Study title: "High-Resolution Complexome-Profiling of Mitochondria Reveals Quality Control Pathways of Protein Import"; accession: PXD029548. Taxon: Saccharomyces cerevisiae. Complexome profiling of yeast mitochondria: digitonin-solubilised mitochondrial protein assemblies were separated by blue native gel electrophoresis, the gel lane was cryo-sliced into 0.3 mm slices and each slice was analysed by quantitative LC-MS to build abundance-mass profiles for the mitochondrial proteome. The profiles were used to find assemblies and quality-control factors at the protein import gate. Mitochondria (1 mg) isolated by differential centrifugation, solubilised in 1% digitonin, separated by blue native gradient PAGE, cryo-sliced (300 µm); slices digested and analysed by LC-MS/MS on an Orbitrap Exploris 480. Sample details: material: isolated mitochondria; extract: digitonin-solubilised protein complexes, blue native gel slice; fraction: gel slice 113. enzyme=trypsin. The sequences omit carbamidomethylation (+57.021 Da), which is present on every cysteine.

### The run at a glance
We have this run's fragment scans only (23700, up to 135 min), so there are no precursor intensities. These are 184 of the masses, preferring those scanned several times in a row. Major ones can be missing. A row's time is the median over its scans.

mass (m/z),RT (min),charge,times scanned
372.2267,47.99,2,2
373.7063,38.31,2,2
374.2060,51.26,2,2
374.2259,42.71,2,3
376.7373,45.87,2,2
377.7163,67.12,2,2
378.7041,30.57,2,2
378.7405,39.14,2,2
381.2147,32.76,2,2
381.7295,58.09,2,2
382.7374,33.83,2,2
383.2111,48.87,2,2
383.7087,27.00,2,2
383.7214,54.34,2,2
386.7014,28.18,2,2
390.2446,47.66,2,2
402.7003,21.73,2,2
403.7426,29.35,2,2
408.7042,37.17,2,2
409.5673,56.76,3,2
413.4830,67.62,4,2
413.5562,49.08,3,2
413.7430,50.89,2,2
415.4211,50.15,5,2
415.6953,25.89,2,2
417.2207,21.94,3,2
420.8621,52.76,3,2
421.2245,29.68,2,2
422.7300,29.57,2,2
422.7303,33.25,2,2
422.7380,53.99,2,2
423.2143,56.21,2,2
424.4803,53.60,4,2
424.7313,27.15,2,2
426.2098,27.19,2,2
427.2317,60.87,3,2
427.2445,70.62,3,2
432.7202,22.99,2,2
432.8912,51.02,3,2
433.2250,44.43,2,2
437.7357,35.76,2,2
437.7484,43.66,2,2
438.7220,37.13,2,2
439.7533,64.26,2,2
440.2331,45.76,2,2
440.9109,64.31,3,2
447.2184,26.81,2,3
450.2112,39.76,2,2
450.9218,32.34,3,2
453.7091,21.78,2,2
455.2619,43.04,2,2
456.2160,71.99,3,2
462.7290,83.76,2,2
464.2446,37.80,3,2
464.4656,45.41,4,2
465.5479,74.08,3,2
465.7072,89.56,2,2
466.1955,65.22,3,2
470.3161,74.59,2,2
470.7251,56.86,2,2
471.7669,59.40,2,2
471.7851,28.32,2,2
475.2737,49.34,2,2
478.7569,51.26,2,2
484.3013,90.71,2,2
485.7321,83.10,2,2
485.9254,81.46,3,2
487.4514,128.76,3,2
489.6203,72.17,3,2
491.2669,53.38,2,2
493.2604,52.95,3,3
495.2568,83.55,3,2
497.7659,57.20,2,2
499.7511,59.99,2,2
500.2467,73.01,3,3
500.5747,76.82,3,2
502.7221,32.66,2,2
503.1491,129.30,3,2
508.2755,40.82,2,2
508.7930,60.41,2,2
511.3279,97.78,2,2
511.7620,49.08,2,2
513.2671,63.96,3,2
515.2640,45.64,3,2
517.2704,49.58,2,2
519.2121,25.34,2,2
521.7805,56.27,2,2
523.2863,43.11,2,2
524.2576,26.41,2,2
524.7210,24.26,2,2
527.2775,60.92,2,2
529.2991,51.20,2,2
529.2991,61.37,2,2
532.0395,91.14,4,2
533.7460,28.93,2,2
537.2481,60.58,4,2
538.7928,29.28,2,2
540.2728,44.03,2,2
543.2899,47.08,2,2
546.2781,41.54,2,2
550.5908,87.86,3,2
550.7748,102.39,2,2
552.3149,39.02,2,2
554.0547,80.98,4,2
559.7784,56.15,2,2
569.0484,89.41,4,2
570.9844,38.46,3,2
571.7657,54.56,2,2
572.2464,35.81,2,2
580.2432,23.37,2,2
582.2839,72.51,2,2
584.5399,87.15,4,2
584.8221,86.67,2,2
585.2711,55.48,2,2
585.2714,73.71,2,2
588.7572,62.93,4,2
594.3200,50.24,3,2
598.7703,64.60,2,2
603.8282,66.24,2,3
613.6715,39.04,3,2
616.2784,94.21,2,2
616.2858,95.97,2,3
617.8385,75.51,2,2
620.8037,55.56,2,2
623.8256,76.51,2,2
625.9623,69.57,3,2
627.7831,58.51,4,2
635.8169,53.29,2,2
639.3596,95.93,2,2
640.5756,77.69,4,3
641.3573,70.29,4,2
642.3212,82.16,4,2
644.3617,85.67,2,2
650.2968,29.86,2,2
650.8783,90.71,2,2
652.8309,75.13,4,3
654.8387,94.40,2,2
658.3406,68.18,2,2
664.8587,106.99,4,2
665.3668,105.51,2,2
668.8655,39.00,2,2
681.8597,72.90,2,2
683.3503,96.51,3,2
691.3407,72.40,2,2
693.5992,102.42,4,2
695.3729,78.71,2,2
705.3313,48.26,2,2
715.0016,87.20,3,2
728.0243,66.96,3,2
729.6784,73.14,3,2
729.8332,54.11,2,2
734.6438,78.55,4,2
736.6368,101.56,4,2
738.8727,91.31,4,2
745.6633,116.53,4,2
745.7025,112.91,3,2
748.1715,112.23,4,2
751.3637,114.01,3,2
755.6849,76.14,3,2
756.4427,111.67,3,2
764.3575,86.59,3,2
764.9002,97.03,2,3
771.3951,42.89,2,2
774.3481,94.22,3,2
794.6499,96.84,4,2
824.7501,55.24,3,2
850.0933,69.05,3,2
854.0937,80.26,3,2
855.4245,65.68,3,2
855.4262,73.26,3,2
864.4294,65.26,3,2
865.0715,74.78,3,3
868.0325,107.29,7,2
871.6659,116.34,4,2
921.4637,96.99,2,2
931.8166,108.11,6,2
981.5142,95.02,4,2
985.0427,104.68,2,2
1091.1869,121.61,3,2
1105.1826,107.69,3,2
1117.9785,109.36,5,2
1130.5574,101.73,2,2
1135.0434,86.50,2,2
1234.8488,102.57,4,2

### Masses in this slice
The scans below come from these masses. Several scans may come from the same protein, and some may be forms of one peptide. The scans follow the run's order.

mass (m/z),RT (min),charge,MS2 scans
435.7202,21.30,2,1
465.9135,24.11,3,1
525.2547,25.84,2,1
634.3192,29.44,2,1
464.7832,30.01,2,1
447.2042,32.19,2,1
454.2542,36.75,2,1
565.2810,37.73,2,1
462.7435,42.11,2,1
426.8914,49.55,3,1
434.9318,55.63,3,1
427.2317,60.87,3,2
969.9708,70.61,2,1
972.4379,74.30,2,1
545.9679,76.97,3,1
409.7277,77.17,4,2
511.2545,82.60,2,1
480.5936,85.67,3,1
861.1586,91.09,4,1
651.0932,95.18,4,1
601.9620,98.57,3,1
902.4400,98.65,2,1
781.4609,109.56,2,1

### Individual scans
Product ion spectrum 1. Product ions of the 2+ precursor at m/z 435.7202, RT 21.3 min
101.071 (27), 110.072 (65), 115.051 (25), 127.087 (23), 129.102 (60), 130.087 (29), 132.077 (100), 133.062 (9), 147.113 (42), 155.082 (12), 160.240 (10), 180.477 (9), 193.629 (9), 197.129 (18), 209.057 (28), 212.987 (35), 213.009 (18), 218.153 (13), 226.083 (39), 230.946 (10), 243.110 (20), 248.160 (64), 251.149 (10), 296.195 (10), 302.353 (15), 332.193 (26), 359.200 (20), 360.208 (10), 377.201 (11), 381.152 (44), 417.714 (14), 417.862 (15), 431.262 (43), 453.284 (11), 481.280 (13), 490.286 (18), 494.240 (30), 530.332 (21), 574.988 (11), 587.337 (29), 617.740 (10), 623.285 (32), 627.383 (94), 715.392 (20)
Assignments:
mz,ion
101.071,imm. Q
110.072,imm. H
129.102,y1-H2O
130.087,y1-NH3
147.113,y1
226.083,b2-H2O
248.160,y2
377.201,y3
381.152,b3
490.286,y4
494.240,b4
623.285,b5
Candidates, best first:
* [Formyl]-SQHLETK, probability 90%

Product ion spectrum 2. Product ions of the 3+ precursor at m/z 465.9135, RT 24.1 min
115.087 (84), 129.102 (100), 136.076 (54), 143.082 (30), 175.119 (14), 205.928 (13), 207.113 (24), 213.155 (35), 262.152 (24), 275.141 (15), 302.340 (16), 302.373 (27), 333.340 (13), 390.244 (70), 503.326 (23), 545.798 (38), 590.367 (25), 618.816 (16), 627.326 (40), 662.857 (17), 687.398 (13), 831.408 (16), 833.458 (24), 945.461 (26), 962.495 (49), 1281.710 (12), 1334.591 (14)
Assignments:
mz,ion
115.087,a2
129.102,y1-H2O
136.076,imm. Y
143.082,b2
390.244,y3
503.326,y4
545.798,y9++
590.367,y5
618.816,y10-NH3++
627.326,y10++
662.857,y11++
833.458,y7
945.461,y8-NH3
962.495,y8
Candidates, best first:
* AAYKEENSISRK, probability 99%

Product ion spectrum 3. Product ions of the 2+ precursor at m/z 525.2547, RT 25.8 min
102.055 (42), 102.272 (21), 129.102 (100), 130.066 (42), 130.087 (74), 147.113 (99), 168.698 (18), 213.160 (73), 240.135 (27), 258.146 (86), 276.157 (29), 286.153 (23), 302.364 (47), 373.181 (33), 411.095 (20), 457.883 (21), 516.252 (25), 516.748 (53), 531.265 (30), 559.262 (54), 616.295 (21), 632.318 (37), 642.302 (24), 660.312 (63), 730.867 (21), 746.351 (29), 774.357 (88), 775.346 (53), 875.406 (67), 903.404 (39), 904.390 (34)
Assignments:
mz,ion
102.055,imm. E
129.102,y1-H2O
130.087,y1-NH3
147.113,y1
258.146,y2-H2O
276.157,y2
286.153,b2
373.181,b3
516.252,precursor-H2O++
516.748,precursor-NH3++
559.262,b4
632.318,a5
642.302,b5-H2O
660.312,b5
746.351,y6-H2O
774.357,b6
875.406,a7
903.404,b7
Candidates, best first:
* RESWTNEK, probability 99%

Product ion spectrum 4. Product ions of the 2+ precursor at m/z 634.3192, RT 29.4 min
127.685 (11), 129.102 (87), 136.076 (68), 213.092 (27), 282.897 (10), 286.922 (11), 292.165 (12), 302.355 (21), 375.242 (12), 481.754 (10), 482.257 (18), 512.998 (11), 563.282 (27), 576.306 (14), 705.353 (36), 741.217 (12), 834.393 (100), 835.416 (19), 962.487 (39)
Relative to scan 2, the neutral mass is about 128.09 Da lighter. Shifted by that mass, divided by the ion's charge: scan 2's y4 to 375.242 (y3 here), y7 to 705.353 (y6 here), y8 to 834.393 (y7 here), y9++ to 481.754 (y8++ here).
Assignments:
mz,ion
136.076,imm. Y
292.165,int(YK)
375.242,y3
481.754,y8++
563.282,b5
576.306,y5
705.353,y6
834.393,y7
962.487,y8
Candidates, best first:
* AAYKEENSISR, probability 99%

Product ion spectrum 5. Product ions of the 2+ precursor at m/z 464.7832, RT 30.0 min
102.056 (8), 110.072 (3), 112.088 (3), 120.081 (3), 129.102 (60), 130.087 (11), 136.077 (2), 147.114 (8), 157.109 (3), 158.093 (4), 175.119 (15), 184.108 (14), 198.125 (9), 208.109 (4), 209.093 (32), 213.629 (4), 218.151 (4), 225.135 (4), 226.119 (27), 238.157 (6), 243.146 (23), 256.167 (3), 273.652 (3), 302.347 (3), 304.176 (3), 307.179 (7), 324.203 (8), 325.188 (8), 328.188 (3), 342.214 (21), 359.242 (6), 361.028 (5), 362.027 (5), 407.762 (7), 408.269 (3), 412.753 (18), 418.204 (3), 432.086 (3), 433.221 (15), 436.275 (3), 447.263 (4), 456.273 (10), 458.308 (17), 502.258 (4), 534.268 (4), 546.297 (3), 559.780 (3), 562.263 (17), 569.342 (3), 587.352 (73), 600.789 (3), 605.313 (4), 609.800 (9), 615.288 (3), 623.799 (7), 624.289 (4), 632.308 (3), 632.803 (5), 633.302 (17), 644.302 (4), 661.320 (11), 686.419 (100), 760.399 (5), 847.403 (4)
Assignments:
mz,ion
102.056,imm. E
112.088,imm. R-NH3
157.109,y1-H2O
158.093,y1-NH3
175.119,y1
225.135,b2-H2O
226.119,b2-NH3
243.146,b2
324.203,b3-H2O
325.188,b3-NH3
328.188,int(VEV)
342.214,b3
359.242,y3
407.762,y7++
456.273,precursor-NH3++
458.308,y4
569.342,y5-H2O
587.352,y5
686.419,y6
Candidates, best first:
* NKVEVIAR, probability 99%
Likely co-fragmented peptide: RFEEAVDRNEK [z=3] - y1 147.114, b2 304.176, b3 433.221, y4 546.297, b4 562.263, b5 633.302, y6 760.399

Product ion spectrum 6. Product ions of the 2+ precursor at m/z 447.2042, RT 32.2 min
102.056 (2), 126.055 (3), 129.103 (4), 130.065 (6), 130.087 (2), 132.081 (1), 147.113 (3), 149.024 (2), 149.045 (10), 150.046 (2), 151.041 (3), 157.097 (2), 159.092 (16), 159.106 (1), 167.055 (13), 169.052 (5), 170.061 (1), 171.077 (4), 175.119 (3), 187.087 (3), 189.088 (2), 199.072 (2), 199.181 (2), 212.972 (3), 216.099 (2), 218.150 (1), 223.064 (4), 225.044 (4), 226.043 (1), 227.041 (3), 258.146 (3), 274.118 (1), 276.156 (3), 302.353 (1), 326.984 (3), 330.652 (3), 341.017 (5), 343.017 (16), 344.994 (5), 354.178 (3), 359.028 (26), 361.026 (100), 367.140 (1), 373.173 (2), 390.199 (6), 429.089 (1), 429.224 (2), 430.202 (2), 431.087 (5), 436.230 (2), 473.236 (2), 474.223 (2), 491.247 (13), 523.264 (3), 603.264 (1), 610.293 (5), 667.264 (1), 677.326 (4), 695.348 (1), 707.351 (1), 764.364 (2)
Assignments:
mz,ion
102.056,a1
129.103,y1-H2O
130.087,y1-NH3
147.113,y1
159.092,imm. W
189.088,a2
199.072,b2-H2O
258.146,y2-H2O
276.156,y2
330.652,y5-NH3++
373.173,y3-NH3
390.199,y3
473.236,y4-H2O
474.223,y4-NH3
491.247,y4
677.326,y5
764.364,y6
Candidates, best first:
* ESWTNEK, probability 99%

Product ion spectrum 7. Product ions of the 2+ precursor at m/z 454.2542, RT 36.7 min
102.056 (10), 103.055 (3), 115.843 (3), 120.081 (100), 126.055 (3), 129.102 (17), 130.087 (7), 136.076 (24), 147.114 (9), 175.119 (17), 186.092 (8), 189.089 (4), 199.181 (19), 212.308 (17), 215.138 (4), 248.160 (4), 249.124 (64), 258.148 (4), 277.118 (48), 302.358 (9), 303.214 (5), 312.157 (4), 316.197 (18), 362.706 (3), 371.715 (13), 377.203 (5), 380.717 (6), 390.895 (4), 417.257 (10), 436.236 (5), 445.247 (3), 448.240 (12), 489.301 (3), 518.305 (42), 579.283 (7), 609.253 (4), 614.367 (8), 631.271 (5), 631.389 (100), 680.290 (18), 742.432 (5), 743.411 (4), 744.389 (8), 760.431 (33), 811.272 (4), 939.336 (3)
Assignments:
mz,ion
102.056,imm. E
120.081,imm. F
175.119,y1
215.138,int(LT)
249.124,a2
277.118,b2
303.214,y2
316.197,y5++
371.715,y6-H2O++
380.717,y6++
417.257,y3
445.247,precursor-H2O++
518.305,y4
614.367,y5-NH3
631.389,y5
743.411,y6-NH3
760.431,y6
Candidates, best first:
* FELTNKR, probability 99%

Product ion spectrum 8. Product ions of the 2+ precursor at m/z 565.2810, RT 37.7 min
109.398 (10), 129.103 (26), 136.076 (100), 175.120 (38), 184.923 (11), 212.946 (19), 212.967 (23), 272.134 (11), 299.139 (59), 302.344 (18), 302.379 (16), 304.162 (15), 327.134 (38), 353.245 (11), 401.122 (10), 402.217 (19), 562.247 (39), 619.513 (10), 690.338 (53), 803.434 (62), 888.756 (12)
Assignments:
mz,ion
136.076,imm. Y
175.120,y1
299.139,a2
304.162,y2
327.134,b2
402.217,y6++
562.247,y4
690.338,y5
Candidates, best first:
* YYLKEEER, probability 99%

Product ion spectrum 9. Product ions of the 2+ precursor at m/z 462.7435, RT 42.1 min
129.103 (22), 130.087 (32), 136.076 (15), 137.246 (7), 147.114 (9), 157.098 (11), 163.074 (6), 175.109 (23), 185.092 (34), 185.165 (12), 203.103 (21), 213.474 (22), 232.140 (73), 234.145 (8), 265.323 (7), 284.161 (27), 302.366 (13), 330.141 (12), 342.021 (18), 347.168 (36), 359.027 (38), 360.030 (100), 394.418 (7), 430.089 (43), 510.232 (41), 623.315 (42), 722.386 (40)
Assignments:
mz,ion
136.076,imm. Y
175.109,a2
185.092,b2-H2O
203.103,b2
232.140,y2
284.161,b3-H2O
330.141,y3-NH3
347.168,y3
510.232,y4
623.315,y5
722.386,y6
Candidates, best first:
* TTVLYN[Deamidated]GR, probability 99%

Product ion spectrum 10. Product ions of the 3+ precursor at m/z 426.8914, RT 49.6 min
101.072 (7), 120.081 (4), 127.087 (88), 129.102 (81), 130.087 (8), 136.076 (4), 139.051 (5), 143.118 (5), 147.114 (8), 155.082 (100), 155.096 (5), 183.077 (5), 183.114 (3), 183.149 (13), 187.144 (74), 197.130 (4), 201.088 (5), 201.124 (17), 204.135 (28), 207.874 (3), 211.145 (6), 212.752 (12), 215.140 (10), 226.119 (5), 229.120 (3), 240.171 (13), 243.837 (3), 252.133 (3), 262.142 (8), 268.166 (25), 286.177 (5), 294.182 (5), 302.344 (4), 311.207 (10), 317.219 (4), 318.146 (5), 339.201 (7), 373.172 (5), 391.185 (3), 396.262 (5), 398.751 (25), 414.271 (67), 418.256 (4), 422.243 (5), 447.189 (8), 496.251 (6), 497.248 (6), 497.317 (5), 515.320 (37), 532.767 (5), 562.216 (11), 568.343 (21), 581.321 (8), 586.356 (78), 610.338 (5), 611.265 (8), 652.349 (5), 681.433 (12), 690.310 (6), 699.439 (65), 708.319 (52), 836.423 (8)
Assignments:
mz,ion
129.102,y1-H2O
130.087,y1-NH3
136.076,imm. Y
147.114,y1
187.144,a2
197.130,b2-H2O
215.140,b2
262.142,y2
286.177,b5++
373.172,y3-H2O
391.185,y3
532.767,y9++
611.265,y5
690.310,y6-H2O
708.319,y6
836.423,y7
Candidates, best first:
* TLDIKPGYEDK, probability 99%
Likely co-fragmented peptide: GPLATPIGK [z=2] - b2 155.082, y2 204.135, b3 268.166, y3 317.219, y4 414.271, y5 515.320, y6 586.356, y7 699.439

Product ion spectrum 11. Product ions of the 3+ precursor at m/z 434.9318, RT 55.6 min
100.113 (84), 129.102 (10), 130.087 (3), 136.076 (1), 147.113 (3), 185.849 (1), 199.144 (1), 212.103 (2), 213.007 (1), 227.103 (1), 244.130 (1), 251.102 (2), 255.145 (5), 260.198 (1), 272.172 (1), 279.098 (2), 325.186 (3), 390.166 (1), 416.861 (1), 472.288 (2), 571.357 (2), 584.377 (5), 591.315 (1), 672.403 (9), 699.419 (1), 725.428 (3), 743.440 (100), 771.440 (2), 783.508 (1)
Assignments:
mz,ion
129.102,y1-H2O
130.087,y1-NH3
136.076,imm. Y
147.113,y1
227.103,b2-NH3
244.130,b2
260.198,y2
390.166,b3-NH3
584.377,y5
591.315,b5
783.508,y7
Candidates, best first:
* KDYLAKPNILK, probability 90%

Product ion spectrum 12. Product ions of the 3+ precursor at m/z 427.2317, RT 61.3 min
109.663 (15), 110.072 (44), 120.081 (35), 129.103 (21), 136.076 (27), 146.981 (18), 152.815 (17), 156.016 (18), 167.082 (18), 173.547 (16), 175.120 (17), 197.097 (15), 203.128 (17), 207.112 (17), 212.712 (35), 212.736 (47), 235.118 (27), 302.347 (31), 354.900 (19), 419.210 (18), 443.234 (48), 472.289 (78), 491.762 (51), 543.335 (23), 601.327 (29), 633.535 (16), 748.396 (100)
Assignments:
mz,ion
110.072,imm. H
120.081,imm. F
175.120,y1
235.118,int(PH)
443.234,y7++
472.289,y4
491.762,y8++
601.327,y5
748.396,y6
Candidates, best first:
* LPSPHFEPTVR, probability 99%

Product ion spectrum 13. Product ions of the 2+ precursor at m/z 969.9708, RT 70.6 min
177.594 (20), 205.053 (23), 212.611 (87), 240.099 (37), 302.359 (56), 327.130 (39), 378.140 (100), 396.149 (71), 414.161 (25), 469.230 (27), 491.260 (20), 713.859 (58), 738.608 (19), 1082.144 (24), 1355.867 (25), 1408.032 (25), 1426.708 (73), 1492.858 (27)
Assignments:
mz,ion
240.099,b2
327.130,b3
396.149,b4-H2O
414.161,b4
469.230,int(PLEE)
713.859,y11++
1426.708,y11
Candidates, best first:
* [Gln->pyro-Glu]-QQSSVPLEEKYEYVEK, probability 90%

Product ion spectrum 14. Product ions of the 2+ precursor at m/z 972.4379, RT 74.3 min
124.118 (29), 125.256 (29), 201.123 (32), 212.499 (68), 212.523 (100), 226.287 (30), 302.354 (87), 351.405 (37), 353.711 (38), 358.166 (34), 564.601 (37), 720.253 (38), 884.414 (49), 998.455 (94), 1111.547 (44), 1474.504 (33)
Assignments:
mz,ion
201.123,a2
358.166,b3
720.253,b6
884.414,y8
998.455,y9
1111.547,y10
Candidates, best first:
* IDECSDLLNSSTSFNNK, probability 90%

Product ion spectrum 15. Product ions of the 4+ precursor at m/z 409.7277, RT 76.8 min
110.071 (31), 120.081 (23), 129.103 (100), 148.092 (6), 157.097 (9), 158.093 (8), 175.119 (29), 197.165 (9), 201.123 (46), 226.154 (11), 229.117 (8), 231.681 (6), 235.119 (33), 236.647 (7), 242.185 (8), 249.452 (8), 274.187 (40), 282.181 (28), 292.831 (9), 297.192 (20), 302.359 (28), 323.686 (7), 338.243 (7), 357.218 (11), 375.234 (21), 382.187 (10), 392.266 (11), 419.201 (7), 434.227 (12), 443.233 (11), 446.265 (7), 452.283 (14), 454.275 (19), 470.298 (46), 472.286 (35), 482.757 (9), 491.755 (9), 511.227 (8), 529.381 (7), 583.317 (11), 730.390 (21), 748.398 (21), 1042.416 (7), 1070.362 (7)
Compared with scan 12, this peptide measures about 356.21 Da heavier. The peaks in common include that scan's y1, y4, y6, y7++ and y8++.
Assignments:
mz,ion
110.071,imm. H
120.081,imm. F
158.093,y1-NH3
175.119,y1
201.123,a2
229.117,b2
235.119,int(PH)
236.647,y4++
242.185,int(LK)
274.187,y2
357.218,b3
375.234,y3
382.187,int(PHF)
419.201,int(PSPH)
434.227,y7-H2O++
443.233,y7++
452.283,b4-H2O
454.275,y4-H2O
470.298,b4
472.286,y4
482.757,y8-H2O++
491.755,y8++
511.227,int(PHFE)
583.317,y5-H2O
730.390,y6-H2O
748.398,y6
Candidates, best first:
* DLKLPSPHFEPTVR, probability 99%

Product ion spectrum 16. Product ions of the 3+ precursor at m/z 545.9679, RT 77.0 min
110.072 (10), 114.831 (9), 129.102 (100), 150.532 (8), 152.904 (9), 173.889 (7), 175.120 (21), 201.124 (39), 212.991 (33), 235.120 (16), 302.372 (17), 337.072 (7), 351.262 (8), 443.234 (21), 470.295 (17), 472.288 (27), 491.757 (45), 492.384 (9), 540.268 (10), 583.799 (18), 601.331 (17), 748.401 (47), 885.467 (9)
Same neutral mass as scan 15, at another charge and at about the same time. The peaks in common include that scan's b4, y1, y4, y6, y7++ and y8++.
Assignments:
mz,ion
110.072,imm. H
175.120,y1
201.124,a2
235.120,int(PH)
443.234,y7++
470.295,b4
472.288,y4
491.757,y8++
583.799,y10++
601.331,y5
748.401,y6
885.467,y7
Candidates, best first:
* DLKLPSPHFEPTVR, probability 99%

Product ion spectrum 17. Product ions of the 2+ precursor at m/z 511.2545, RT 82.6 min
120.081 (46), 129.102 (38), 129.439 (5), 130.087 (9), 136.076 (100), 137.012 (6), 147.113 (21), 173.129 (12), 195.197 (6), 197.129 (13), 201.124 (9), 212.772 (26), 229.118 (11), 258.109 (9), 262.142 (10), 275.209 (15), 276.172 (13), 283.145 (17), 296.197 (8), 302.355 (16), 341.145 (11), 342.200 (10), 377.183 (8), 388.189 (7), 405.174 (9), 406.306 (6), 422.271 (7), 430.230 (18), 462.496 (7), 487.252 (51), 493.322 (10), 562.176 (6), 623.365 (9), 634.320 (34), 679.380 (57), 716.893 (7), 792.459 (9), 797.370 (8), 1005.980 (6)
Assignments:
mz,ion
120.081,imm. F
129.102,y1-H2O
130.087,y1-NH3
136.076,imm. Y
147.113,y1
197.129,a2
262.142,y2
341.145,int(GPAD)
388.189,b3
430.230,y4
487.252,y5
634.320,y6
Candidates, best first:
* [Gln->pyro-Glu]-QIYFGPADK, probability 99%

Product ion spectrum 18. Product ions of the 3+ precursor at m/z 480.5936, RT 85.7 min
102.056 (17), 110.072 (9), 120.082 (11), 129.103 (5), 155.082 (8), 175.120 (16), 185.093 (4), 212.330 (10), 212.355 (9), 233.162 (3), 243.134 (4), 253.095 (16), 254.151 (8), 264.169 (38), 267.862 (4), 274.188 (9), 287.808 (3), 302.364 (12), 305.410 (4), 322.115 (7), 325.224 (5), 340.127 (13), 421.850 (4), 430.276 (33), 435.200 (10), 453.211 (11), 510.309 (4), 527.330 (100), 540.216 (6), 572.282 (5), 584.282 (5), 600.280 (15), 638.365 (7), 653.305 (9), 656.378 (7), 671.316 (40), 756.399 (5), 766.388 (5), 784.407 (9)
Assignments:
mz,ion
102.056,imm. E
110.072,imm. H
120.082,imm. F
155.082,int(PG)
175.120,y1
243.134,int(LE)
253.095,b2
254.151,int(PGV)
264.169,y5++
274.188,y2
322.115,b3-H2O
340.127,b3
430.276,y4
435.200,b4-H2O
453.211,b4
510.309,y5-NH3
527.330,y5
572.282,a5
600.280,b5
638.365,y6-H2O
653.305,b6-H2O
656.378,y6
671.316,b6
766.388,b7-H2O
784.407,b7
Candidates, best first:
* DHSIFALEPGVVR, probability 99%

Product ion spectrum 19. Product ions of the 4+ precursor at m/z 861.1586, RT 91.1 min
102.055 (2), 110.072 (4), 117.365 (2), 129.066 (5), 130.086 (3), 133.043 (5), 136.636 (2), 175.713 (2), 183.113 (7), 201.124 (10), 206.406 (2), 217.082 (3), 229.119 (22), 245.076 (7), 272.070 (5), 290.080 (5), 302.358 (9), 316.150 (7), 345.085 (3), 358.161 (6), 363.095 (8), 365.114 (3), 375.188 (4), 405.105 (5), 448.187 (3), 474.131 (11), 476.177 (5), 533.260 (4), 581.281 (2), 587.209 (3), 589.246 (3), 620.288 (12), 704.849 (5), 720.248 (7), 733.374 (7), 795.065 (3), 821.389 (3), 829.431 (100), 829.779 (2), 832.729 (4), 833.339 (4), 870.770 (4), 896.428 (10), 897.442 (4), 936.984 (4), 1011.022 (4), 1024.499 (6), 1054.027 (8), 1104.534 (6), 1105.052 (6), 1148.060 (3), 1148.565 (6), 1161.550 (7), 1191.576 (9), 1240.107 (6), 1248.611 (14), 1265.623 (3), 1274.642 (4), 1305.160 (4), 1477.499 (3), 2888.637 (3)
Assignments:
mz,ion
102.055,imm. E
110.072,imm. H
130.086,y1-NH3
133.043,imm. C(cam)
201.124,a2
229.119,b2
316.150,int(SDL)
345.085,int(CSD-H2O)
358.161,b3
363.095,int(CSD)
405.105,int(DEC)
533.260,y4
581.281,y9++
587.209,b5-H2O
620.288,y5
720.248,b6
733.374,y6
832.729,y21+++
833.339,b7
896.428,y7
936.984,y15++
1024.499,y8
1054.027,y17++
1104.534,y18++
1148.060,y19++
1148.565,y19++ 13C
1161.550,y9
1191.576,y20++
1240.107,y21-NH3++
1248.611,y21++
1274.642,y10
1305.160,y22++
Candidates, best first:
* IDECSDLLNSSTSFNNKLELHQYISEQEK, probability 99%

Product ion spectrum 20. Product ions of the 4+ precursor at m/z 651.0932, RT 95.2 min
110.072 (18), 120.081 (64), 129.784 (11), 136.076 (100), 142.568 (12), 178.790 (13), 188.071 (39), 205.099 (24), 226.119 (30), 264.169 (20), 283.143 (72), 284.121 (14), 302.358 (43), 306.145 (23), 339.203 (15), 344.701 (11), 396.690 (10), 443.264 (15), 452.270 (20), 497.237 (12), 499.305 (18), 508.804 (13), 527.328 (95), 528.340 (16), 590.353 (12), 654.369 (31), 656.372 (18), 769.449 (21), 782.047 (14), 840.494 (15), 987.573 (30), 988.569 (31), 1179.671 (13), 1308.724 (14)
Compared with scan 18, the neutral mass is about 1161.58 Da heavier. The peaks in common include that scan's y5, y5++ and y6.
Assignments:
mz,ion
110.072,imm. H
120.081,imm. F
136.076,imm. Y
264.169,y5++
283.143,a2
497.237,int(PGENV)
527.328,y5
654.369,y12-NH3++
656.372,y6
769.449,y7
840.494,y8
987.573,y9
988.569,y9 13C
Candidates, best first:
* FYPGENVGIGKDHSIFALEPGVVR, probability 60%

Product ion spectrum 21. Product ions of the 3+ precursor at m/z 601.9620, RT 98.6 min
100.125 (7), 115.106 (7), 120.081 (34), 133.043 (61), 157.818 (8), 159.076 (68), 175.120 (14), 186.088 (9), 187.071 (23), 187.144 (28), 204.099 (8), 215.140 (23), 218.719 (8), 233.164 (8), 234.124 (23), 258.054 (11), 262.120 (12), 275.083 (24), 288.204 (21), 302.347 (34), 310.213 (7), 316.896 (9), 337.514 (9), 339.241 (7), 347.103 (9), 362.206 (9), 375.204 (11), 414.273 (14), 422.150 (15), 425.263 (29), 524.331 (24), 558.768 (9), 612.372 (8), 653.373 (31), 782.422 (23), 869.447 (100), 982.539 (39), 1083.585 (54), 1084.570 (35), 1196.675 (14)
Assignments:
mz,ion
120.081,imm. F
133.043,imm. C(cam)
159.076,a2
175.120,y1
187.071,b2
187.144,int(LT-CO)
215.140,int(LT)
234.124,int(NF-CO)
262.120,int(NF)
275.083,int(CN)
288.204,y2
347.103,b3
362.206,int(FLT)
375.204,int(NFL)
422.150,int(CNF)
425.263,y3
524.331,y4
653.373,y5
782.422,y6
869.447,y7
982.539,y8
1083.585,y9
1196.675,y10
Candidates, best first:
* DACNFLTLSEEVHLR, probability 99%

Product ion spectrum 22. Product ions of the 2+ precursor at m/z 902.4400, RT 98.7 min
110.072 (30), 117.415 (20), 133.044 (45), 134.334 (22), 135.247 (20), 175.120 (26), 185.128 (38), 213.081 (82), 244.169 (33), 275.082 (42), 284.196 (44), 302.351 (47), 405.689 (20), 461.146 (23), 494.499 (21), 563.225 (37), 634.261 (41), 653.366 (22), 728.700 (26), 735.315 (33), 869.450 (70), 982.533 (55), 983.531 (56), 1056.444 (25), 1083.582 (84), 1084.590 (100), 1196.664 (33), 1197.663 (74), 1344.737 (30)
The same neutral mass as scan 21, at another charge and at about the same time. The peaks in common include scan 21's y1, y7, y8, y9 and y10.
Assignments:
mz,ion
110.072,imm. H
133.044,imm. C(cam)
175.120,y1
461.146,b4
869.450,y7
982.533,y8
983.531,y8 13C
1083.582,y9
1084.590,y9 13C
1196.664,y10
Candidates, best first:
* DACNFLTLSEEVHLR, probability 99%

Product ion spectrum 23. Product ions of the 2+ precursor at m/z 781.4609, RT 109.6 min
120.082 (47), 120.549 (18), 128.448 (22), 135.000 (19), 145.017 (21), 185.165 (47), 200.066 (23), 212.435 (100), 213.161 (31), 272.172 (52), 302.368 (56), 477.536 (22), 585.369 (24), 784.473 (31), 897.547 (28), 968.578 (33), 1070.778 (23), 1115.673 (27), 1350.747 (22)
Assignments:
mz,ion
120.082,imm. F
185.165,a2
213.161,b2
272.172,y2
585.369,y5
784.473,y7
897.547,y8
968.578,y9
1115.673,y10
Candidates, best first:
* LVFSFALAQSLIPR, probability 99%

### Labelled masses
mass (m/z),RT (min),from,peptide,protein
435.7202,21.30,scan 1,[Formyl]-SQHLETK,MRP7
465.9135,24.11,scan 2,AAYKEENSISRK,MRP7
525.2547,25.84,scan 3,RESWTNEK,MRP7
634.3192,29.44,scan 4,AAYKEENSISR,MRP7
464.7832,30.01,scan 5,NKVEVIAR,MRP7
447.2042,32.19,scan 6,ESWTNEK,MRP7
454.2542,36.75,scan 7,FELTNKR,MRP7
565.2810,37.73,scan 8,YYLKEEER,MRP7
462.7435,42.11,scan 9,TTVLYN[Deamidated]GR,PDR12
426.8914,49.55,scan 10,TLDIKPGYEDK,PDR12
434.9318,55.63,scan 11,KDYLAKPNILK,MRP7
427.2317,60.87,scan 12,LPSPHFEPTVR,MRP7
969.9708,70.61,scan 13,[Gln->pyro-Glu]-QQSSVPLEEKYEYVEK,PDR12
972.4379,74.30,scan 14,IDECSDLLNSSTSFNNK,MRP7
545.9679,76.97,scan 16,DLKLPSPHFEPTVR,MRP7
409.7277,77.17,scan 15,DLKLPSPHFEPTVR,MRP7
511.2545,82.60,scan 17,[Gln->pyro-Glu]-QIYFGPADK,PDR12
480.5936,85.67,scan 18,DHSIFALEPGVVR,MRP7
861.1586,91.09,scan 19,IDECSDLLNSSTSFNNKLELHQYISEQEK,MRP7
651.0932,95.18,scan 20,FYPGENVGIGKDHSIFALEPGVVR (uncertain),"MRP7, if the peptide is right"
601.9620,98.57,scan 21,DACNFLTLSEEVHLR,MRP7
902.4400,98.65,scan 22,DACNFLTLSEEVHLR,MRP7
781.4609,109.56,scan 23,LVFSFALAQSLIPR,GGC1

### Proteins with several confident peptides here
- Scans 1, 2, 3, 4, 5, 6, 7, 8, 11, 12, 14, 15, 16, 18, 19, 21 and 22: 15 peptides of Large ribosomal subunit protein bL27m (MRP7, P12687). These scans cover residues 82-94, 114-127, 132-160, 220-227, 232-239, 247-275, 289-295, 307-321 and 355-362 of its 371 residues. Scan 20 may belong here too.
- Scans 9, 10, 13 and 17: 4 peptides of ATP-dependent permease PDR12 (PDR12, Q02785). These scans cover residues 367-383, 416-426 and 946-961 of its 1511 residues.